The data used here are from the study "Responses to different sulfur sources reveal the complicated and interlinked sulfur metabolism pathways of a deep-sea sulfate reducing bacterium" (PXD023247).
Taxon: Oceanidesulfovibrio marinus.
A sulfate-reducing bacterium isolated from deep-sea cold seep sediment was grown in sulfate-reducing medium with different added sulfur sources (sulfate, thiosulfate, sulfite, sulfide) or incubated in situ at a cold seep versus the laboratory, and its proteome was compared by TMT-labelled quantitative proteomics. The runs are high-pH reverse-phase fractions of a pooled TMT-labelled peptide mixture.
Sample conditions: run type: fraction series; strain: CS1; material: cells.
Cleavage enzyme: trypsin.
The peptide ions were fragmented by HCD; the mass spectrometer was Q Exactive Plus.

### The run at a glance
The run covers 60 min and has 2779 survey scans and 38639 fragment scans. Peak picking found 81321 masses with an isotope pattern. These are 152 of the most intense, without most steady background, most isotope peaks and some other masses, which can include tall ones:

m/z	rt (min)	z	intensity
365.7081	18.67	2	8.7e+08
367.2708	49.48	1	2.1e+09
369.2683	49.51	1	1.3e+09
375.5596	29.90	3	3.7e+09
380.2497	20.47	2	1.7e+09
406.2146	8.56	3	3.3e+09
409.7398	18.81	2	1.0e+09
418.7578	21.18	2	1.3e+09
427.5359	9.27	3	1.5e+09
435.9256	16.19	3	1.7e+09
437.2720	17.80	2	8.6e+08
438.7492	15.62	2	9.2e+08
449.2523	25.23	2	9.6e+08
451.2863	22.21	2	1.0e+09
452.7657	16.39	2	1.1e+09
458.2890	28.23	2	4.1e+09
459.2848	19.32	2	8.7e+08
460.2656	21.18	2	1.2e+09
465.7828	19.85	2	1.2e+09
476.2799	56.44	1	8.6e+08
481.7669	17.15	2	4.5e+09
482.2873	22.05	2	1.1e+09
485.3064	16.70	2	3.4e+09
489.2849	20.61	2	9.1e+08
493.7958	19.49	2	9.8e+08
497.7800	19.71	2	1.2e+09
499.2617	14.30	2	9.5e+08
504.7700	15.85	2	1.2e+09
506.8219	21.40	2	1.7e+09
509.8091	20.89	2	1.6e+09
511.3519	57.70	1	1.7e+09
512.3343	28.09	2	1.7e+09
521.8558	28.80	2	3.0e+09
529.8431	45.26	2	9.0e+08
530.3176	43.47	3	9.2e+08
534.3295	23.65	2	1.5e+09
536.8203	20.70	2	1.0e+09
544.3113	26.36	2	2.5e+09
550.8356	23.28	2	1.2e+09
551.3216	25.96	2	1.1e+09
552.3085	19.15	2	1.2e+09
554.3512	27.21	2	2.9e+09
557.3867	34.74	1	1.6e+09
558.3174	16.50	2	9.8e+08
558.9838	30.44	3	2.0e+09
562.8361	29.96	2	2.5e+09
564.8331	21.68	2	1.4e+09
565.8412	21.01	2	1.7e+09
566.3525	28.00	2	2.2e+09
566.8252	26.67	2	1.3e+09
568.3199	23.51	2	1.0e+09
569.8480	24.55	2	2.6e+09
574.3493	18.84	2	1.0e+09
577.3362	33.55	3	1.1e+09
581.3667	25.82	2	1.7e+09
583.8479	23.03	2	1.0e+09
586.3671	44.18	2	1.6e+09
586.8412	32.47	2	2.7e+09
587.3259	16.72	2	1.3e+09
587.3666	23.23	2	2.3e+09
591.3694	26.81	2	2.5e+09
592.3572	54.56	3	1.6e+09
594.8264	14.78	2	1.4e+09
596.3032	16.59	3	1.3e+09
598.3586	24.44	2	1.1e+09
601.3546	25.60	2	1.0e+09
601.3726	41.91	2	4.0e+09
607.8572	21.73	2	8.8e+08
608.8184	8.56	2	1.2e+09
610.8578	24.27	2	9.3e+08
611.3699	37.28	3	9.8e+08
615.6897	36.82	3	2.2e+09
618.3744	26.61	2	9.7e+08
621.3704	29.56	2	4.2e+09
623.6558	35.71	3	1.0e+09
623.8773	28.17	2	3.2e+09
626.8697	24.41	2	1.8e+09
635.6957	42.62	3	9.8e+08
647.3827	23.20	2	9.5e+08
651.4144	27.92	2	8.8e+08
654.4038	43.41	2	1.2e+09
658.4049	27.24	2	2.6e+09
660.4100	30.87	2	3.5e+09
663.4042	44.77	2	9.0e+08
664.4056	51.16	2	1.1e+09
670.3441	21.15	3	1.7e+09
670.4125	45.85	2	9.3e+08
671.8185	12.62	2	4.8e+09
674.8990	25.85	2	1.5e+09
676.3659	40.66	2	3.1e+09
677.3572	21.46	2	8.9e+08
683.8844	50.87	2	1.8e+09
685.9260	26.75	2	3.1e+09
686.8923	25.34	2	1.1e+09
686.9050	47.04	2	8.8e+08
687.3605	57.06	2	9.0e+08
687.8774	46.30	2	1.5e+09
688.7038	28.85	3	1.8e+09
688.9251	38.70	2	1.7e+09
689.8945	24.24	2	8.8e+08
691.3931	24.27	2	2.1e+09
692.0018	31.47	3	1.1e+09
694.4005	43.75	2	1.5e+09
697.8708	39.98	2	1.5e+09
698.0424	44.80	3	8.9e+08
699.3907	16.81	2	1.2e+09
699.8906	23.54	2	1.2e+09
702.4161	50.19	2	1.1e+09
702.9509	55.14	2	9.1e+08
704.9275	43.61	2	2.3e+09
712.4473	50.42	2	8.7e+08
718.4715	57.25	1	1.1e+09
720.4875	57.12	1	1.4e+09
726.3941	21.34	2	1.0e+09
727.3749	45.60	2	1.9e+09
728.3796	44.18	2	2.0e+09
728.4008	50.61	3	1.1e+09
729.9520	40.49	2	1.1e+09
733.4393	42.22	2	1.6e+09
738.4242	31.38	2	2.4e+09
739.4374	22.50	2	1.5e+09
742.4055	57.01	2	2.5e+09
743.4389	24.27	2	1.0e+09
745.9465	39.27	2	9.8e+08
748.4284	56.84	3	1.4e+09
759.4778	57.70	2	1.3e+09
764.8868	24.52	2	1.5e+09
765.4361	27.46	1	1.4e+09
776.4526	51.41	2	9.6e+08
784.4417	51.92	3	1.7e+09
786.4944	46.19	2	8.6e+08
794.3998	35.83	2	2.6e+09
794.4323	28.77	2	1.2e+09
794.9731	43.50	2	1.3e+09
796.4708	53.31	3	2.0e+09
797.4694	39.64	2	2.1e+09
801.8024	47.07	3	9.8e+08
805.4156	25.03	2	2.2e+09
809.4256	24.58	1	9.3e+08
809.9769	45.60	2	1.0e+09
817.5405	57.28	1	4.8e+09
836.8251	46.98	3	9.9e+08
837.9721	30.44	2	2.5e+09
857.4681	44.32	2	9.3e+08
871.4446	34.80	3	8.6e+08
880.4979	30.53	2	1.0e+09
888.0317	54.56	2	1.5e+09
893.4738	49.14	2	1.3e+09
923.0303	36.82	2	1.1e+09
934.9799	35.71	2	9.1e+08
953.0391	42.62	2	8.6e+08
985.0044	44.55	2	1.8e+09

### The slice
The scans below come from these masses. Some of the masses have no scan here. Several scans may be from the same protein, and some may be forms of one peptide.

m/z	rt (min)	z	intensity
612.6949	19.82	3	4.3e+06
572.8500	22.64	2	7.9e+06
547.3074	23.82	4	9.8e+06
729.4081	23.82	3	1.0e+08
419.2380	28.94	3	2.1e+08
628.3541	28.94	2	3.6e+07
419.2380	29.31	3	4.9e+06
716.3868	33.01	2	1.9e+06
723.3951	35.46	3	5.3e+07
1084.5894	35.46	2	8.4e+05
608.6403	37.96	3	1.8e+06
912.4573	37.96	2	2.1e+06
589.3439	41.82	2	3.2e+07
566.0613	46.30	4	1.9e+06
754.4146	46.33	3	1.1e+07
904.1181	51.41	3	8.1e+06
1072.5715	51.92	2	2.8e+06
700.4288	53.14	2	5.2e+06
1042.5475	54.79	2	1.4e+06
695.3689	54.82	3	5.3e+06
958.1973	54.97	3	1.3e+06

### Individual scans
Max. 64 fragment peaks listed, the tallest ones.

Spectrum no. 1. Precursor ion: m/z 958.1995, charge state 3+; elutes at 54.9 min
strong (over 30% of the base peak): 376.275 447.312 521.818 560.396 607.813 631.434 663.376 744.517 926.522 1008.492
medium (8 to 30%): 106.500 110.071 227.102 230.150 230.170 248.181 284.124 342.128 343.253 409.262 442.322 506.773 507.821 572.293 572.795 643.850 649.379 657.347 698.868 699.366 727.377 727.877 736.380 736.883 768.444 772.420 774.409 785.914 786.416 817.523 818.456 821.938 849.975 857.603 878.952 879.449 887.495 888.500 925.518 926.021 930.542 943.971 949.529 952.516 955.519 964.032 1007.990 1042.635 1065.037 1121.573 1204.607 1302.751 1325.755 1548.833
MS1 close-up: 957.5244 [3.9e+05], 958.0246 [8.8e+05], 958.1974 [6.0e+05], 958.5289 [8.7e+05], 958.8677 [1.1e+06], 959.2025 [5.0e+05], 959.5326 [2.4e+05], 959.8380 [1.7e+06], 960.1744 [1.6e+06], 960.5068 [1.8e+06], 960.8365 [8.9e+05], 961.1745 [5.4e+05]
Annotation:
| m/z | ion |
|---|---|
| 376.275 | y1 |
| 447.312 | y2 |
| 560.396 | y3 |
| 631.434 | y4 |
| 744.517 | y5 |
| 857.603 | y6 |
| 343.253 | b1 |
| 818.456 | b5 |
| 955.519 | b6 |
| 506.773 | b7++ |
| 572.293 | b8++ |
| 607.813 | b9++ |
| 657.347 | b10++ |
| 736.380 | b12++ |
| 785.914 | b13++ |
| 878.952 | b15++ |
| 1007.990 | b17++ |
| 698.868 | b11-H2O++ |
| 727.377 | b12-H2O++ |
| 110.071 | imm(H) |
| 230.170 | intact tag |
| 572.795 | b8++ isotope |
| 699.366 | b11-H2O++ isotope |
| 727.877 | b12-H2O++ isotope |
| 736.883 | b12++ isotope |
| 786.416 | b13++ isotope |
| 879.449 | b15++ isotope |
| 1008.492 | b17++ isotope |
Assignment: [TMT6plex]-LFEQAHGMAVTGVADEEILALAK[TMT6plex] selected as M+1 99%

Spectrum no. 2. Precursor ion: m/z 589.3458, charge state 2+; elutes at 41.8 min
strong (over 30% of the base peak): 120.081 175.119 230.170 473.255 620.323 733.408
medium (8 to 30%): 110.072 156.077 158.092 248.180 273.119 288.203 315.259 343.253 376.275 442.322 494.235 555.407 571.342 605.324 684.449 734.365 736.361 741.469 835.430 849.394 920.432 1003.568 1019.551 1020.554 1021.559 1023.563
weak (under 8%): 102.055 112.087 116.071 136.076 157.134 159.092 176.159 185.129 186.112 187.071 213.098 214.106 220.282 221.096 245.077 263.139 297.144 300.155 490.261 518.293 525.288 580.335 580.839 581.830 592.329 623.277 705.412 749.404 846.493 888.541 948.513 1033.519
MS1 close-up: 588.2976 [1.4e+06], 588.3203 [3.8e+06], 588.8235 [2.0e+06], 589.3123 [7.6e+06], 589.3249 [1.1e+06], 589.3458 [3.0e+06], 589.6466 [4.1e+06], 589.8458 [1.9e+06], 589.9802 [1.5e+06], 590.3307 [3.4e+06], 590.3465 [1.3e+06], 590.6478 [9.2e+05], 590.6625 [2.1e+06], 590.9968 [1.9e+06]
Annotation:
| m/z | ion |
|---|---|
| 175.119 | y1 |
| 494.235 | y4 |
| 623.277 | y5 |
| 736.361 | y6 |
| 835.430 | y7 |
| 343.253 | b1 |
| 442.322 | b2 |
| 555.407 | b3 |
| 684.449 | b4 |
| 741.469 | b5 |
| 888.541 | b6 |
| 1003.568 | b7 |
| 158.092 | y1-NH3 |
| 273.119 | y2-NH3 |
| 315.259 | a1 |
| 580.335 | precursor-H2O++ |
| 300.155 | int. LEG |
| 102.055 | imm(E) |
| 112.087 | imm(R-NH3) |
| 120.081 | imm(F) |
| 230.170 | intact tag |
| 580.839 | precursor-H2O++ isotope |
Assignment: [TMT6plex]-LVLEGFDR 99%

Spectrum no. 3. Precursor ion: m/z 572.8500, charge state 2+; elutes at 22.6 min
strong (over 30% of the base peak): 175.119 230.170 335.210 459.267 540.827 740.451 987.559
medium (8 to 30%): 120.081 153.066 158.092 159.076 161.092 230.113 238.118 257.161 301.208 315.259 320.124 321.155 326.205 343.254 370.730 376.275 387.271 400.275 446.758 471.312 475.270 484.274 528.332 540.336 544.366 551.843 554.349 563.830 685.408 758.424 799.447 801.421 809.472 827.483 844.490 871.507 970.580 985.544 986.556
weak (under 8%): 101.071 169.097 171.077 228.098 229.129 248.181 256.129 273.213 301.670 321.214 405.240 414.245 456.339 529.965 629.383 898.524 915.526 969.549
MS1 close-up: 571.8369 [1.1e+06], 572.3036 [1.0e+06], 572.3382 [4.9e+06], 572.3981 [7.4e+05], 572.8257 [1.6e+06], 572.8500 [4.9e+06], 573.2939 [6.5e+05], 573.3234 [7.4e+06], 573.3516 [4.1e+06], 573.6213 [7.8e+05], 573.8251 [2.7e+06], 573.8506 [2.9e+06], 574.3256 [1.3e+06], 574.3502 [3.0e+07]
Annotation:
| m/z | ion |
|---|---|
| 175.119 | y1 |
| 387.271 | y3 |
| 844.490 | y7 |
| 301.208 | b1 |
| 400.275 | b2 |
| 528.332 | b3 |
| 629.383 | b4 |
| 758.424 | b5 |
| 871.507 | b6 |
| 970.580 | b7 |
| 158.092 | y1-NH3 |
| 257.161 | y2-NH3 |
| 273.213 | a1 |
| 101.071 | imm(Q) |
| 230.170 | intact tag |
Assignment: [TMT6plex]-AVQTELVR 99%

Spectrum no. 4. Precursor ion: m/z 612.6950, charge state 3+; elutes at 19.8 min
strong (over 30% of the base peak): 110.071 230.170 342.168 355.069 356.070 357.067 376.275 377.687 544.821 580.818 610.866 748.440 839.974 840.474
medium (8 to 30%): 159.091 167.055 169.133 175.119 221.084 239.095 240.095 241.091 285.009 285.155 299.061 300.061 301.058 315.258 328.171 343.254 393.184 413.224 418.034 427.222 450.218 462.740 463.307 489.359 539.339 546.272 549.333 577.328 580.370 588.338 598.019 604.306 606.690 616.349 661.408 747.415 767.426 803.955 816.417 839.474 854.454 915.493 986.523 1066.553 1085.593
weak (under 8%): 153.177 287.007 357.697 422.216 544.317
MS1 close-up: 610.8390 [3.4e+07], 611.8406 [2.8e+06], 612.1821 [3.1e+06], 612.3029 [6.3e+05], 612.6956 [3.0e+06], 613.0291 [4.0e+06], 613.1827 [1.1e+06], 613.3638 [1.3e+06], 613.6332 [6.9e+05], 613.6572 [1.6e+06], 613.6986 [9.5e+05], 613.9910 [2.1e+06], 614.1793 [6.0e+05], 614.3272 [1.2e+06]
Annotation:
| m/z | ion |
|---|---|
| 376.275 | y1 |
| 463.307 | y2 |
| 661.408 | y4 |
| 748.440 | y5 |
| 610.866 | y7++ |
| 747.415 | y10++ |
| 343.254 | b1 |
| 616.349 | b4 |
| 544.821 | b6++ |
| 588.338 | b7++ |
| 315.258 | a1 |
| 606.690 | precursor-H2O+++ |
| 230.170 | intact tag |
Assignment: [TMT6plex]-ITGDK[TMT6plex]DSPTSK[TMT6plex] 99%
Probably co-isolated: [TMT6plex]-SNDHAVAVVDQEGIR/3 at m/z 613.66, with y1 175.119, b3 546.272, y7 816.417, y8 915.493, y9 986.523, y10 1085.593

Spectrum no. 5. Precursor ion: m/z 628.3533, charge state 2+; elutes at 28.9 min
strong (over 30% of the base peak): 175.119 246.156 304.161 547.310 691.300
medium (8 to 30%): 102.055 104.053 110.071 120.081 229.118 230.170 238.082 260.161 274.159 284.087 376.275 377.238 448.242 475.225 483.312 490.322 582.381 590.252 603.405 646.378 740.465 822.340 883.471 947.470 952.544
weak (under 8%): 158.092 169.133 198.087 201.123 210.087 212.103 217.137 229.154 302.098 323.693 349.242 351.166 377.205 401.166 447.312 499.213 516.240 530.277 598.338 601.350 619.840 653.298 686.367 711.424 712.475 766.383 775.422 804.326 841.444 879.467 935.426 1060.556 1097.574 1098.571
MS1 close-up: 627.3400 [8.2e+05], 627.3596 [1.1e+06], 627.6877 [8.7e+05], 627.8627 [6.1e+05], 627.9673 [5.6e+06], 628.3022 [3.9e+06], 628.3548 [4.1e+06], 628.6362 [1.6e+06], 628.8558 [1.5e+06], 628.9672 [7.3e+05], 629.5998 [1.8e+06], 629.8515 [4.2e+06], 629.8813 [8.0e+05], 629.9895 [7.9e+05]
Annotation:
| m/z | ion |
|---|---|
| 175.119 | y1 |
| 304.161 | y2 |
| 516.240 | y4 |
| 653.298 | y5 |
| 766.383 | y6 |
| 879.467 | y7 |
| 377.238 | b1 |
| 490.322 | b2 |
| 603.405 | b3 |
| 740.465 | b4 |
| 952.544 | b6 |
| 158.092 | y1-NH3 |
| 499.213 | y4-NH3 |
| 349.242 | a1 |
| 712.475 | a4 |
| 619.840 | precursor-NH3++ |
| 102.055 | imm(E) |
| 110.071 | imm(H) |
| 120.081 | imm(F) |
| 230.170 | intact tag |
Assignment: [TMT6plex]-FLLHPDER 99%
Probably co-isolated: [TMT6plex]-M[Oxidation]AVVEGDLMTDNDAR/3 at m/z 627.97, with y2 246.156, b2 448.242, y4 475.225, b3 547.310, y5 590.252, b4 646.378, y6 691.300, b5 775.422, y7 822.340, y8 935.426, b7 947.470, b8 1060.556

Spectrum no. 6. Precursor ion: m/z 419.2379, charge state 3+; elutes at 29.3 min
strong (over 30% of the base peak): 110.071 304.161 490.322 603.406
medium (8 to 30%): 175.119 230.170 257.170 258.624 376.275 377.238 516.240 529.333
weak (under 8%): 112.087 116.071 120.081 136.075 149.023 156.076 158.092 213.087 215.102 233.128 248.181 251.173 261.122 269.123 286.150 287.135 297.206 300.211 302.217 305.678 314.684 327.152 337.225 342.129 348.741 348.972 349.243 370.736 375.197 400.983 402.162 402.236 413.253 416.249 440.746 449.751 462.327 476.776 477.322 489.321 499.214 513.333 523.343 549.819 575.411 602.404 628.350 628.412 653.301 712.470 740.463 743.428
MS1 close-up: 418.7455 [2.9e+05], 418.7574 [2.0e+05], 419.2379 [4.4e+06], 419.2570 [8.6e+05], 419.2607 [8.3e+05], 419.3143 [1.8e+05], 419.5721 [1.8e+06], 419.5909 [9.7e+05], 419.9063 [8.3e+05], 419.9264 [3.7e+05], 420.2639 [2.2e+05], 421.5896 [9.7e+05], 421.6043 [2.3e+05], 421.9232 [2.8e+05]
The same neutral mass as scan 5, in a different charge state and at about the same time. The peaks in common include that scan's b1, b2, b3, b4, y1, y2, y4 and y5.
Annotation:
| m/z | ion |
|---|---|
| 175.119 | y1 |
| 304.161 | y2 |
| 516.240 | y4 |
| 258.624 | y4++ |
| 653.301 | y5 |
| 327.152 | y5++ |
| 377.238 | b1 |
| 490.322 | b2 |
| 603.406 | b3 |
| 740.463 | b4 |
| 370.736 | b4++ |
| 476.776 | b6++ |
| 158.092 | y1-NH3 |
| 286.150 | y2-H2O |
| 287.135 | y2-NH3 |
| 402.162 | y3-NH3 |
| 499.214 | y4-NH3 |
| 349.243 | a1 |
| 462.327 | a2 |
| 575.411 | a3 |
| 712.470 | a4 |
| 628.350 | precursor++ |
| 213.087 | int. PD |
| 342.129 | int. PDE |
| 110.071 | imm(H) |
| 112.087 | imm(R-NH3) |
| 120.081 | imm(F) |
| 230.170 | intact tag |
Assignment: [TMT6plex]-FLLHPDER 99%

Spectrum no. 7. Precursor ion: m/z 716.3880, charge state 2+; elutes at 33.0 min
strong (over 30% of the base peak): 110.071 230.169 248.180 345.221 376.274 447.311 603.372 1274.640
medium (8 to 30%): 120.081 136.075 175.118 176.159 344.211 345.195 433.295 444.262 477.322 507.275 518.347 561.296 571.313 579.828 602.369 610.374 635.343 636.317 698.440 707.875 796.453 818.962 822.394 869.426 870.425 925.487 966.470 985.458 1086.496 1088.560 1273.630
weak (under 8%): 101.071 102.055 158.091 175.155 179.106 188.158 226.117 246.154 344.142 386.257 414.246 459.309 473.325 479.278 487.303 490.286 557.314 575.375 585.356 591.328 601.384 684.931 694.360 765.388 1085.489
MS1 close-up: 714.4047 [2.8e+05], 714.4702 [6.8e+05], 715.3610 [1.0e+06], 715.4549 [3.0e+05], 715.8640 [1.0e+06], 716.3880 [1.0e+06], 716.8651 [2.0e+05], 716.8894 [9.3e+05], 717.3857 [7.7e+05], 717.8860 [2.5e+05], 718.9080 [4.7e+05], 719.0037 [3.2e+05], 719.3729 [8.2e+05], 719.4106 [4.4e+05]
Annotation:
| m/z | ion |
|---|---|
| 376.274 | y1 |
| 447.311 | y2 |
| 610.374 | y3 |
| 796.453 | y4 |
| 925.487 | y5 |
| 1088.560 | y6 |
| 344.211 | b1 |
| 507.275 | b2 |
| 636.317 | b3 |
| 822.394 | b4 |
| 985.458 | b5 |
| 479.278 | a2 |
| 707.875 | precursor-NH3++ |
| 102.055 | imm(E) |
| 136.075 | imm(Y) |
| 230.169 | intact tag |
Assignment: [TMT6plex]-NYEWYAK[TMT6plex] 99%
Probably co-isolated: [TMT6plex]-DVFYDTDGIR/2 at m/z 715.36, with y1 175.118, y3 345.221, b2 444.262, y5 561.296, b3 591.328, b5 869.426, b7 1085.489

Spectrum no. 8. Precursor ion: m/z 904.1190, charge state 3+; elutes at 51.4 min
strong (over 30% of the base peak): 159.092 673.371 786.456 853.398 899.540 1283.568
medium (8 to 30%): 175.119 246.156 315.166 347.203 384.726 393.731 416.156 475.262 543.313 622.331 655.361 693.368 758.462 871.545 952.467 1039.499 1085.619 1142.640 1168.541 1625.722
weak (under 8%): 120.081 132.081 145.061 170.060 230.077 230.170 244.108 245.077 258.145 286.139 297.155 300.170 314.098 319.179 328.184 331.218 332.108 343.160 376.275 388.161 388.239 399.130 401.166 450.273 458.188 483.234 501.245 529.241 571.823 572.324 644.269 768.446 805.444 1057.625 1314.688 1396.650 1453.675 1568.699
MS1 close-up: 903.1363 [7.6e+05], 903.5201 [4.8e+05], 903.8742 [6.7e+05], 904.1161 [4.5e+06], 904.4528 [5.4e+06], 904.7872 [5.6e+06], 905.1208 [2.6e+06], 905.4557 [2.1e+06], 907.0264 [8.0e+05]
Annotation:
| m/z | ion |
|---|---|
| 175.119 | y1 |
| 246.156 | y2 |
| 347.203 | y3 |
| 475.262 | y4 |
| 622.331 | y5 |
| 693.368 | y6 |
| 853.398 | y7 |
| 952.467 | y8 |
| 1039.499 | y9 |
| 1168.541 | y10 |
| 1283.568 | y11 |
| 1396.650 | y12 |
| 1453.675 | y13 |
| 1568.699 | y14 |
| 1625.722 | y15 |
| 331.218 | b1 |
| 388.239 | b2 |
| 572.324 | b4 |
| 673.371 | b5 |
| 786.456 | b6 |
| 899.540 | b7 |
| 1085.619 | b8 |
| 1142.640 | b9 |
| 1314.688 | b11 |
| 655.361 | b5-H2O |
| 768.446 | b6-H2O |
| 758.462 | a6 |
| 871.545 | a7 |
| 1057.625 | a8 |
| 230.077 | int. GN[Deamidated]G |
| 244.108 | int. WG |
| 245.077 | int. DE |
| 286.139 | int. PST |
| 300.170 | int. IW |
| 314.098 | int. DES-H2O |
| 332.108 | int. DES |
| 343.160 | int. GPST |
| 401.166 | int. N[Deamidated]GID |
| 416.156 | int. WGN[Deamidated]G |
| 120.081 | imm(F) |
| 159.092 | imm(W) |
| 230.170 | intact tag |
Assignment: [TMT6plex]-TGPSTLIWGN[Deamidated]GIDESVC[Carbamidomethyl]AFQTAR 99%

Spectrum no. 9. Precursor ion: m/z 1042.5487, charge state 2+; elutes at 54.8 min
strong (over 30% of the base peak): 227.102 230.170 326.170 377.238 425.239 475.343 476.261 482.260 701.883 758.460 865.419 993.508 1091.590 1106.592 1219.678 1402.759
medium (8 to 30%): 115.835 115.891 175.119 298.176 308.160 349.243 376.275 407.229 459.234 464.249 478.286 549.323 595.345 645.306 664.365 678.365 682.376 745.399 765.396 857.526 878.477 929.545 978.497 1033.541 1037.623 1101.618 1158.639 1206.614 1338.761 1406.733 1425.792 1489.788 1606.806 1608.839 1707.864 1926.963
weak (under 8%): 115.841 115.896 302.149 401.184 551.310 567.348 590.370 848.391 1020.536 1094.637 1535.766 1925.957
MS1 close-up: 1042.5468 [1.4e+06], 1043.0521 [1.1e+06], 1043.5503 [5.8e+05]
Annotation:
| m/z | ion |
|---|---|
| 175.119 | y1 |
| 476.261 | y4 |
| 865.419 | y7 |
| 978.497 | y8 |
| 1091.590 | y9 |
| 1206.614 | y10 |
| 1406.733 | y12 |
| 1535.766 | y13 |
| 1606.806 | y14 |
| 1707.864 | y15 |
| 377.238 | b1 |
| 478.286 | b2 |
| 549.323 | b3 |
| 678.365 | b4 |
| 765.396 | b5 |
| 878.477 | b6 |
| 993.508 | b7 |
| 1106.592 | b8 |
| 1219.678 | b9 |
| 1608.839 | b12 |
| 459.234 | y4-NH3 |
| 848.391 | y7-NH3 |
| 349.243 | a1 |
| 1033.541 | precursor-H2O++ |
| 227.102 | int. EP |
| 302.149 | int. PGF |
| 230.170 | intact tag |
Assignment: [TMT6plex]-FTAESIDLIPYEPGFR 99%

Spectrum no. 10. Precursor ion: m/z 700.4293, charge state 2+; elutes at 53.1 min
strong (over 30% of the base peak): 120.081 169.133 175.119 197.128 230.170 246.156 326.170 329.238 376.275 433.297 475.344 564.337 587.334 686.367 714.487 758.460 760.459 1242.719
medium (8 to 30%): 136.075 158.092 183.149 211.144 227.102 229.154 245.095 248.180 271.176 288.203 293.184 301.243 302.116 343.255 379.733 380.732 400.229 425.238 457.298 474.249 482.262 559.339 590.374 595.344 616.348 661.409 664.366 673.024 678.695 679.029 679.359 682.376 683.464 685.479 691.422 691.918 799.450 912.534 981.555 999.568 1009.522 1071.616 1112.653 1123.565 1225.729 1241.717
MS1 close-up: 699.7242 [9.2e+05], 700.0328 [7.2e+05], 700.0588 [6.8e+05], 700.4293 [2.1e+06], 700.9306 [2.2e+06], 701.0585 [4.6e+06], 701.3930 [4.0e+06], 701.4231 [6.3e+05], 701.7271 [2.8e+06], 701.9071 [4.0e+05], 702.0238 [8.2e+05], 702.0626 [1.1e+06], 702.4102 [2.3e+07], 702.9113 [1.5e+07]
Annotation:
| m/z | ion |
|---|---|
| 175.119 | y1 |
| 288.203 | y2 |
| 714.487 | y6 |
| 1071.616 | y9 |
| 329.238 | b1 |
| 457.298 | b2 |
| 686.367 | b4 |
| 799.450 | b5 |
| 912.534 | b6 |
| 999.568 | b7 |
| 1112.653 | b8 |
| 1225.729 | b9 |
| 158.092 | y1-NH3 |
| 271.176 | y2-NH3 |
| 981.555 | b7-H2O |
| 301.243 | a1 |
| 691.422 | precursor-H2O++ |
| 691.918 | precursor-NH3++ |
| 230.170 | intact tag |
Assignment: [TMT6plex]-VQNDILSLLR 99%

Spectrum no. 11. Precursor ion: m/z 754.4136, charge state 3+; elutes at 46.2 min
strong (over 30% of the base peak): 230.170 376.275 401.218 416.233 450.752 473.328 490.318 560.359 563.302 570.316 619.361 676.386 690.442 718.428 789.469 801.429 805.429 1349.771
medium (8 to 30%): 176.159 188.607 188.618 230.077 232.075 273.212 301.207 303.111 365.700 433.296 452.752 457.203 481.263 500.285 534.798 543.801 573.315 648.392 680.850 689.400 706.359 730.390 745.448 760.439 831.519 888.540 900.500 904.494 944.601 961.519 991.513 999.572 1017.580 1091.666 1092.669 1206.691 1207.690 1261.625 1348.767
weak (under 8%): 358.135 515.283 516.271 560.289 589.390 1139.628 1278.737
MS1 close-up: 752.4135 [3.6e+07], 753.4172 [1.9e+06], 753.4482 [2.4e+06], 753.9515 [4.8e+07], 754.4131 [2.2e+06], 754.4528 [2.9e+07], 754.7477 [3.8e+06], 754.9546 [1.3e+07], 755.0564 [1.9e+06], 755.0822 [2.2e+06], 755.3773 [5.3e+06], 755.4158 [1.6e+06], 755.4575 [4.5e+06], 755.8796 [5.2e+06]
Annotation:
| m/z | ion |
|---|---|
| 376.275 | y1 |
| 473.328 | y2 |
| 560.359 | y3 |
| 689.400 | y4 |
| 760.439 | y5 |
| 991.513 | y7 |
| 560.289 | b4 |
| 730.390 | b6 |
| 801.429 | b7 |
| 900.500 | b8 |
| 999.572 | b9 |
| 543.801 | y8-H2O++ |
| 1139.628 | b11-H2O |
| 303.111 | int. C[Carbamidomethyl]AA |
| 230.170 | intact tag |
Assignment: [TMT6plex]-SGADGIAVVSAIC[Carbamidomethyl]AAESPK[TMT6plex] 99%
Probably co-isolated: [TMT6plex]-ADFLLVEGGK[TMT6plex]/2 at m/z 753.95, with b2 416.233, y2 433.296, y3 490.318, b3 563.302, y4 619.361, b4 676.386, y5 718.428, b5 789.469, b6 888.540, y7 944.601, b7 1017.580, y8 1091.666, y9 1206.691

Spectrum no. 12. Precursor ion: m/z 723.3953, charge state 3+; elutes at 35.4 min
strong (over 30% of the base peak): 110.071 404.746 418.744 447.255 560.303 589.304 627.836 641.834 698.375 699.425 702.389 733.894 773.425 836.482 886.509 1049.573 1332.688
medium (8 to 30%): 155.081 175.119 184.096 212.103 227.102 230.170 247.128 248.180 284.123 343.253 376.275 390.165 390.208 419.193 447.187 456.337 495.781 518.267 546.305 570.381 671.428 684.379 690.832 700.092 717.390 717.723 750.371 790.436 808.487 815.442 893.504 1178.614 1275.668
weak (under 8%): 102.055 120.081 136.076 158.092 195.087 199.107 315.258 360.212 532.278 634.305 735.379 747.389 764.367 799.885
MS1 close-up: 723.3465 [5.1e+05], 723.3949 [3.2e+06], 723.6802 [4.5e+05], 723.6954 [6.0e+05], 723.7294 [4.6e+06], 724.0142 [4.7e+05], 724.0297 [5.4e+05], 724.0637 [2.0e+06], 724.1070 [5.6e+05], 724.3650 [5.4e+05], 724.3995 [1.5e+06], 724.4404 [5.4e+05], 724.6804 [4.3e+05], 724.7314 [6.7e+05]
Annotation:
| m/z | ion |
|---|---|
| 175.119 | y1 |
| 390.208 | y4 |
| 518.267 | y5 |
| 589.304 | y6 |
| 702.389 | y7 |
| 773.425 | y8 |
| 886.509 | y9 |
| 1049.573 | y10 |
| 1178.614 | y11 |
| 1275.668 | y12 |
| 1332.688 | y13 |
| 735.379 | y14++ |
| 343.253 | b1 |
| 456.337 | b2 |
| 570.381 | b3 |
| 699.425 | b4 |
| 836.482 | b5 |
| 418.744 | b5++ |
| 893.504 | b6 |
| 447.255 | b6++ |
| 495.781 | b7++ |
| 560.303 | b8++ |
| 641.834 | b9++ |
| 698.375 | b10++ |
| 733.894 | b11++ |
| 790.436 | b12++ |
| 158.092 | y1-NH3 |
| 684.379 | y7-H2O |
| 315.258 | a1 |
| 671.428 | a4 |
| 808.487 | a5 |
| 717.390 | precursor-H2O+++ |
| 717.723 | precursor-NH3+++ |
| 155.081 | int. GP |
| 195.087 | int. HG |
| 199.107 | int. PE-CO |
| 227.102 | int. PE |
| 284.123 | int. GPE |
| 390.165 | int. PEY |
| 447.187 | int. GPEY |
| 102.055 | imm(E) |
| 110.071 | imm(H) |
| 136.076 | imm(Y) |
| 230.170 | intact tag |
Assignment: [TMT6plex]-IINEHGPEYIAIAQGTGR 99%

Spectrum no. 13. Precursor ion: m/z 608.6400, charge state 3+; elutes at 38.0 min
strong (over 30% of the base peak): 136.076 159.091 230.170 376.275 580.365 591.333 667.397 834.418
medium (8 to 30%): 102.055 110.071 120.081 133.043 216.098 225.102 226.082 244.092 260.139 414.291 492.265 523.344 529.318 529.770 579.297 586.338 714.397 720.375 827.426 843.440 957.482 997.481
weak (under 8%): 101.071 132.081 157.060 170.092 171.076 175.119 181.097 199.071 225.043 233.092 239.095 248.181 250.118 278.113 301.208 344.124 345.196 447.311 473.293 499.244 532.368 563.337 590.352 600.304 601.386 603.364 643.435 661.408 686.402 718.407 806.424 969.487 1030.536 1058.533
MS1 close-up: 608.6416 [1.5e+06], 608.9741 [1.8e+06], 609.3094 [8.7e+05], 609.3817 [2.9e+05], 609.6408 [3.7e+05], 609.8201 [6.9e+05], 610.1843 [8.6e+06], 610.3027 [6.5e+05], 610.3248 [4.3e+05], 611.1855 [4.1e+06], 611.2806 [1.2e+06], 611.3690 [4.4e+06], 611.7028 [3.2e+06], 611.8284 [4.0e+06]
Annotation:
| m/z | ion |
|---|---|
| 376.275 | y1 |
| 523.344 | y2 |
| 580.365 | y3 |
| 667.397 | y4 |
| 827.426 | y5 |
| 345.196 | b1 |
| 492.265 | b2 |
| 591.333 | b3 |
| 720.375 | b4 |
| 834.418 | b5 |
| 997.481 | b6 |
| 563.337 | a3 |
| 806.424 | a5 |
| 969.487 | a6 |
| 216.098 | int. EN-CO |
| 226.082 | int. EN-H2O |
| 244.092 | int. EN |
| 250.118 | int. NY-CO |
| 278.113 | int. NY |
| 102.055 | imm(E) |
| 120.081 | imm(F) |
| 133.043 | imm(C(cam)) |
| 136.076 | imm(Y) |
| 230.170 | intact tag |
Assignment: [TMT6plex]-DFVENYC[Carbamidomethyl]SGFK[TMT6plex] 99%

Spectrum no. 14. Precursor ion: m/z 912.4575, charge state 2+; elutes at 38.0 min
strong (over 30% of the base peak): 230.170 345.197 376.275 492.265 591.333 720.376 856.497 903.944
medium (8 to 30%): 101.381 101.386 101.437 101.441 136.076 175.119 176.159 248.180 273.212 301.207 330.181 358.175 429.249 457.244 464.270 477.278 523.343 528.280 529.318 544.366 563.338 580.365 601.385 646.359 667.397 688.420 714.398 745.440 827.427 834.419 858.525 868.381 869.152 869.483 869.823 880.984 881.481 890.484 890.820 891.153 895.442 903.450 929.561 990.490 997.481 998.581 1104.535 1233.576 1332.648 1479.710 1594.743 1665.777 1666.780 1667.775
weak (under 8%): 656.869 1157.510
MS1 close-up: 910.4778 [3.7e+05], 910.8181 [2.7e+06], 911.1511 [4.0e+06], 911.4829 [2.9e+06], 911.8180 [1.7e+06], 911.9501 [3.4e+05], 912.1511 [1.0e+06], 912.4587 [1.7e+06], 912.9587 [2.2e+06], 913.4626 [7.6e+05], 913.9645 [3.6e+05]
The same neutral mass as scan 13, at another charge and at about the same time. Recurring here: that scan's b4, b5, b6, y1, y2, y3, y4 and y5.
Annotation:
| m/z | ion |
|---|---|
| 376.275 | y1 |
| 523.343 | y2 |
| 580.365 | y3 |
| 667.397 | y4 |
| 827.427 | y5 |
| 990.490 | y6 |
| 1104.535 | y7 |
| 1233.576 | y8 |
| 1332.648 | y9 |
| 1479.710 | y10 |
| 345.197 | b1 |
| 492.265 | b2 |
| 591.333 | b3 |
| 720.376 | b4 |
| 834.419 | b5 |
| 997.481 | b6 |
| 1157.510 | b7 |
| 464.270 | a2 |
| 563.338 | a3 |
| 903.450 | precursor-H2O++ |
| 903.944 | precursor-NH3++ |
| 136.076 | imm(Y) |
| 230.170 | intact tag |
Assignment: [TMT6plex]-DFVENYC[Carbamidomethyl]SGFK[TMT6plex] 99%

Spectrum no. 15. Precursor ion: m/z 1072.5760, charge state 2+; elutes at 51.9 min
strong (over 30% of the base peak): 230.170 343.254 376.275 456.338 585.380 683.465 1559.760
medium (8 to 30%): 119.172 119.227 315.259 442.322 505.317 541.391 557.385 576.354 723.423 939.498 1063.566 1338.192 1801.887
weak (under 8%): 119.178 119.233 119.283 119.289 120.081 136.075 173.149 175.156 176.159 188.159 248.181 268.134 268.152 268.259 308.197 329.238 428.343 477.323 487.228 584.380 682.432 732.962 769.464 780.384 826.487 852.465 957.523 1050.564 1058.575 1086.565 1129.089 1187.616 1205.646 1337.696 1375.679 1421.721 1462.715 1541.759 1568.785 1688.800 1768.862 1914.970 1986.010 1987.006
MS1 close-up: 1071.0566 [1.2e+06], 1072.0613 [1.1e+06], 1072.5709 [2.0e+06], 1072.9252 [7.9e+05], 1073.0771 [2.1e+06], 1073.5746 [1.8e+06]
Annotation:
| m/z | ion |
|---|---|
| 376.275 | y1 |
| 505.317 | y2 |
| 576.354 | y3 |
| 723.423 | y4 |
| 852.465 | y5 |
| 939.498 | y6 |
| 1086.565 | y7 |
| 1187.616 | y8 |
| 1375.679 | y10 |
| 1462.715 | y11 |
| 1559.760 | y12 |
| 780.384 | y12++ |
| 1688.800 | y13 |
| 1801.887 | y14 |
| 343.254 | b1 |
| 456.338 | b2 |
| 585.380 | b3 |
| 682.432 | b4 |
| 769.464 | b5 |
| 826.487 | b6 |
| 957.523 | b7 |
| 1058.575 | b8 |
| 1205.646 | b9 |
| 1421.721 | b11 |
| 1568.785 | b12 |
| 1768.862 | b14 |
| 1541.759 | y12-H2O |
| 315.259 | a1 |
| 428.343 | a2 |
| 557.385 | a3 |
| 1063.566 | precursor-H2O++ |
| 120.081 | imm(F) |
| 230.170 | intact tag |
Assignment: [TMT6plex]-ILEPSGMTFSEFAEK[TMT6plex] 99%

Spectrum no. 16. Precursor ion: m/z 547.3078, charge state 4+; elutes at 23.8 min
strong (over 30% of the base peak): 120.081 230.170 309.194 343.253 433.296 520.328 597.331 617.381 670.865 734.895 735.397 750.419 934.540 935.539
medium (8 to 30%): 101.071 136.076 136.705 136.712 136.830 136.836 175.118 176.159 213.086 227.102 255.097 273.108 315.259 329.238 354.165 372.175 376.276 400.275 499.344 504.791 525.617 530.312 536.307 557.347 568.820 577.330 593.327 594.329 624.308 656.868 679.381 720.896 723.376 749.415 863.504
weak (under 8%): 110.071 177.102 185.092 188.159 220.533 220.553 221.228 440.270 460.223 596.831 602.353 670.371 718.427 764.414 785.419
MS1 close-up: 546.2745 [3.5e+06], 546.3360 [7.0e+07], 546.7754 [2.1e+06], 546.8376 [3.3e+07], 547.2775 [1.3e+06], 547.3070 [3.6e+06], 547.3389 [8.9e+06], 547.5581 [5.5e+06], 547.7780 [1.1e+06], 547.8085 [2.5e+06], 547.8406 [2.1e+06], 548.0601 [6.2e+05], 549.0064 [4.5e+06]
Annotation:
| m/z | ion |
|---|---|
| 376.276 | y1 |
| 433.296 | y2 |
| 520.328 | y3 |
| 617.381 | y4 |
| 309.194 | y4++ |
| 718.427 | y5 |
| 440.270 | b3++ |
| 504.791 | b4++ |
| 568.820 | b5++ |
| 597.331 | b6++ |
| 670.865 | b7++ |
| 734.895 | b8++ |
| 785.419 | b9++ |
| 101.071 | imm(Q) |
| 120.081 | imm(F) |
| 136.076 | imm(Y) |
| 230.170 | intact tag |
| 735.397 | b8++ isotope |
Assignment: [TMT6plex]-K[TMT6plex]YEEQGFQTPSGK[TMT6plex] 99%

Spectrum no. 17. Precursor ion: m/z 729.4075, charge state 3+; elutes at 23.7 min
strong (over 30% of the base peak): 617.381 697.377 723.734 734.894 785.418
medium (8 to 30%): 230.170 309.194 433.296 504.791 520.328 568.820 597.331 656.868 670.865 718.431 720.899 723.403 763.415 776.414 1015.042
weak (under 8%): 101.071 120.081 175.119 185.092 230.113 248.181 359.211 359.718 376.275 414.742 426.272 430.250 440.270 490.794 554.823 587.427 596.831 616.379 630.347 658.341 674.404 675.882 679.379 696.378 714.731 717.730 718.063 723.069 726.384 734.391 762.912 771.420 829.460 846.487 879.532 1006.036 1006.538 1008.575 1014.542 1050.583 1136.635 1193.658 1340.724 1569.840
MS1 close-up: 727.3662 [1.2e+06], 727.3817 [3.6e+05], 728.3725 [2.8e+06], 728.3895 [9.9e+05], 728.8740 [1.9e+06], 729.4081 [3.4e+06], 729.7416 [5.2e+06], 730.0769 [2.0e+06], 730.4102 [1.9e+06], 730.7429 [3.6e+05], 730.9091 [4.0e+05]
Same neutral mass as scan 16, at another charge and at about the same time. Recurring here: that scan's b8++, b9++, y1, y2, y3, y4, y4++ and y5.
Annotation:
| m/z | ion |
|---|---|
| 376.275 | y1 |
| 433.296 | y2 |
| 520.328 | y3 |
| 617.381 | y4 |
| 309.194 | y4++ |
| 718.431 | y5 |
| 359.718 | y5++ |
| 846.487 | y6 |
| 1050.583 | y8 |
| 587.427 | b1 |
| 879.532 | b3 |
| 440.270 | b3++ |
| 1008.575 | b4 |
| 504.791 | b4++ |
| 1136.635 | b5 |
| 568.820 | b5++ |
| 1193.658 | b6 |
| 597.331 | b6++ |
| 1340.724 | b7 |
| 670.865 | b7++ |
| 734.894 | b8++ |
| 1569.840 | b9 |
| 785.418 | b9++ |
| 829.460 | y6-NH3 |
| 414.742 | y6-H2O++ |
| 726.384 | b8-NH3++ |
| 776.414 | b9-H2O++ |
| 723.403 | precursor-H2O+++ |
| 723.734 | precursor-NH3+++ |
| 185.092 | int. PS |
| 230.113 | int. QT |
| 101.071 | imm(Q) |
| 120.081 | imm(F) |
| 230.170 | intact tag |
Assignment: [TMT6plex]-K[TMT6plex]YEEQGFQTPSGK[TMT6plex] 99%

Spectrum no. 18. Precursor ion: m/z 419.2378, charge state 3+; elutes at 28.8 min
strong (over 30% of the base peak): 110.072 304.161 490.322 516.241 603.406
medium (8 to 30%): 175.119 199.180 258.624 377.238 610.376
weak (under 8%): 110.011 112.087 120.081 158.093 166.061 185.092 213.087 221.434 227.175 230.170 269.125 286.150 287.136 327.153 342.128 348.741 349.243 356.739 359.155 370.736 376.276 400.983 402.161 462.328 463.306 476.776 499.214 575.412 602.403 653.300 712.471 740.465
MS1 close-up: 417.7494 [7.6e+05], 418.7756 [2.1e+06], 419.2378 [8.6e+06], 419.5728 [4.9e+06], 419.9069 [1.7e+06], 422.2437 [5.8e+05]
Same precursor as scan 6. The peaks in common include scan 6's b4++, b6++, y1, y2, y4, y4++, y5 and y5++.
Annotation:
| m/z | ion |
|---|---|
| 175.119 | y1 |
| 304.161 | y2 |
| 516.241 | y4 |
| 258.624 | y4++ |
| 653.300 | y5 |
| 327.153 | y5++ |
| 377.238 | b1 |
| 490.322 | b2 |
| 603.406 | b3 |
| 740.465 | b4 |
| 370.736 | b4++ |
| 476.776 | b6++ |
| 158.093 | y1-NH3 |
| 286.150 | y2-H2O |
| 287.136 | y2-NH3 |
| 402.161 | y3-NH3 |
| 499.214 | y4-NH3 |
| 349.243 | a1 |
| 462.328 | a2 |
| 575.412 | a3 |
| 712.471 | a4 |
| 185.092 | int. PD-CO |
| 199.180 | int. LL-CO |
| 213.087 | int. PD |
| 227.175 | int. LL |
| 342.128 | int. PDE |
| 110.072 | imm(H) |
| 112.087 | imm(R-NH3) |
| 120.081 | imm(F) |
| 230.170 | intact tag |
Assignment: [TMT6plex]-FLLHPDER 99%

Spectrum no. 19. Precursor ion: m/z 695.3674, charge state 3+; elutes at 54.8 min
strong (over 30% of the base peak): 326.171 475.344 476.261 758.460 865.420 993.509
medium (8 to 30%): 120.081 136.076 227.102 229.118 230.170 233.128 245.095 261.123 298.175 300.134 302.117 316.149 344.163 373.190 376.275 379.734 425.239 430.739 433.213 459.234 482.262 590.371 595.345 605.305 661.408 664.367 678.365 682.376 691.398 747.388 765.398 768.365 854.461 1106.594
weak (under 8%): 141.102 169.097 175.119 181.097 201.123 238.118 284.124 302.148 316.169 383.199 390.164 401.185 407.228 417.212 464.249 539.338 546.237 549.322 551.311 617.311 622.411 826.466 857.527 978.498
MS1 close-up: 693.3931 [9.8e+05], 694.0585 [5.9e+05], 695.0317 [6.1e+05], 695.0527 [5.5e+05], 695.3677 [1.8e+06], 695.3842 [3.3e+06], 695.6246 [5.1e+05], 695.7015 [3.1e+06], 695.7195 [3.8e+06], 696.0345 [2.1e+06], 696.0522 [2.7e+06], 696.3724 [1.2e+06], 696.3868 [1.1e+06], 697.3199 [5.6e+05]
The same neutral mass as scan 9, at another charge and at about the same time. Shared peaks include scan 9's b4, b5, b7, b8, y1, y4, y7 and y8.
Annotation:
| m/z | ion |
|---|---|
| 175.119 | y1 |
| 476.261 | y4 |
| 605.305 | y5 |
| 768.365 | y6 |
| 865.420 | y7 |
| 433.213 | y7++ |
| 978.498 | y8 |
| 549.322 | b3 |
| 678.365 | b4 |
| 765.398 | b5 |
| 993.509 | b7 |
| 1106.594 | b8 |
| 459.234 | y4-NH3 |
| 747.388 | b5-H2O |
| 284.124 | int. EPG |
| 302.148 | int. PGF |
| 316.149 | int. SID |
| 390.164 | int. PYE |
| 120.081 | imm(F) |
| 136.076 | imm(Y) |
| 230.170 | intact tag |
Assignment: [TMT6plex]-FTAESIDLIPYEPGFR 99%

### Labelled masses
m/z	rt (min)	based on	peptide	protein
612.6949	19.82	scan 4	[TMT6plex]-ITGDK[TMT6plex]DSPTSK[TMT6plex]	Dehydrogenase (A0ABX6NL14)
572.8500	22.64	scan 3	[TMT6plex]-AVQTELVR	Peptidoglycan-binding protein (A0ABX6NGM5)
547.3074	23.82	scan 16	[TMT6plex]-K[TMT6plex]YEEQGFQTPSGK[TMT6plex]	Dehydrogenase (A0ABX6NL14)
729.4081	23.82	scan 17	[TMT6plex]-K[TMT6plex]YEEQGFQTPSGK[TMT6plex]	Dehydrogenase (A0ABX6NL14)
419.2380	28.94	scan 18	[TMT6plex]-FLLHPDER	Dehydrogenase (A0ABX6NL14)
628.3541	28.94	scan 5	[TMT6plex]-FLLHPDER	Dehydrogenase (A0ABX6NL14)
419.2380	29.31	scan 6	[TMT6plex]-FLLHPDER	Dehydrogenase (A0ABX6NL14)
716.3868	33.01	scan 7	[TMT6plex]-NYEWYAK[TMT6plex]	Nodulation protein NfeD (A0A6P1ZKM7)
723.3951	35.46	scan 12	[TMT6plex]-IINEHGPEYIAIAQGTGR	Dehydrogenase (A0ABX6NL14)
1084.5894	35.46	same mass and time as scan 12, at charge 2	[TMT6plex]-IINEHGPEYIAIAQGTGR	Dehydrogenase (A0ABX6NL14)
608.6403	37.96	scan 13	[TMT6plex]-DFVENYC[Carbamidomethyl]SGFK[TMT6plex]	Dehydrogenase (A0ABX6NL14)
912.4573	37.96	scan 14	[TMT6plex]-DFVENYC[Carbamidomethyl]SGFK[TMT6plex]	Dehydrogenase (A0ABX6NL14)
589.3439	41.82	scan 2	[TMT6plex]-LVLEGFDR	Peptidoglycan-binding protein (A0ABX6NGM5)
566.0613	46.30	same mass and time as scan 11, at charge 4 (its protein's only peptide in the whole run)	[TMT6plex]-SGADGIAVVSAIC[Carbamidomethyl]AAESPK[TMT6plex]	thiE (rests on one peptide)
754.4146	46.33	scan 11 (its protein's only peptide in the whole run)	[TMT6plex]-SGADGIAVVSAIC[Carbamidomethyl]AAESPK[TMT6plex]	thiE (rests on one peptide)
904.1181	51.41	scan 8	[TMT6plex]-TGPSTLIWGN[Deamidated]GIDESVC[Carbamidomethyl]AFQTAR	Dehydrogenase (A0ABX6NL14)
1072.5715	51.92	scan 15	[TMT6plex]-ILEPSGMTFSEFAEK[TMT6plex]	Dehydrogenase (A0ABX6NL14)
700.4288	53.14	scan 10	[TMT6plex]-VQNDILSLLR	Nodulation protein NfeD (A0A6P1ZKM7)
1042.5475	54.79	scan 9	[TMT6plex]-FTAESIDLIPYEPGFR	Nodulation protein NfeD (A0A6P1ZKM7)
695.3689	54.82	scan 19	[TMT6plex]-FTAESIDLIPYEPGFR	Nodulation protein NfeD (A0A6P1ZKM7)
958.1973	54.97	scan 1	[TMT6plex]-LFEQAHGMAVTGVADEEILALAK[TMT6plex] selected as M+1	Peptidoglycan-binding protein (A0ABX6NGM5)

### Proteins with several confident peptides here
- Scans 1, 2 and 3: 3 peptides of Peptidoglycan-binding protein (E8L03_08185, A0ABX6NGM5). These scans cover residues 47-54, 92-99 and 121-143 of its 377 residues.
- Scans 4, 5, 6, 8, 12, 13, 14, 15, 16, 17 and 18: 7 peptides of Dehydrogenase (E8L03_11100, A0ABX6NL14). These scans cover residues 28-38, 92-109, 241-251, 286-308, 500-514, 525-537 and 635-642 of its 709 residues.
- Scans 7, 9, 10 and 19: 3 peptides of Nodulation protein NfeD (DQK91_04155, A0A6P1ZKM7). These scans cover residues 138-147, 156-162 and 209-224 of its 425 residues.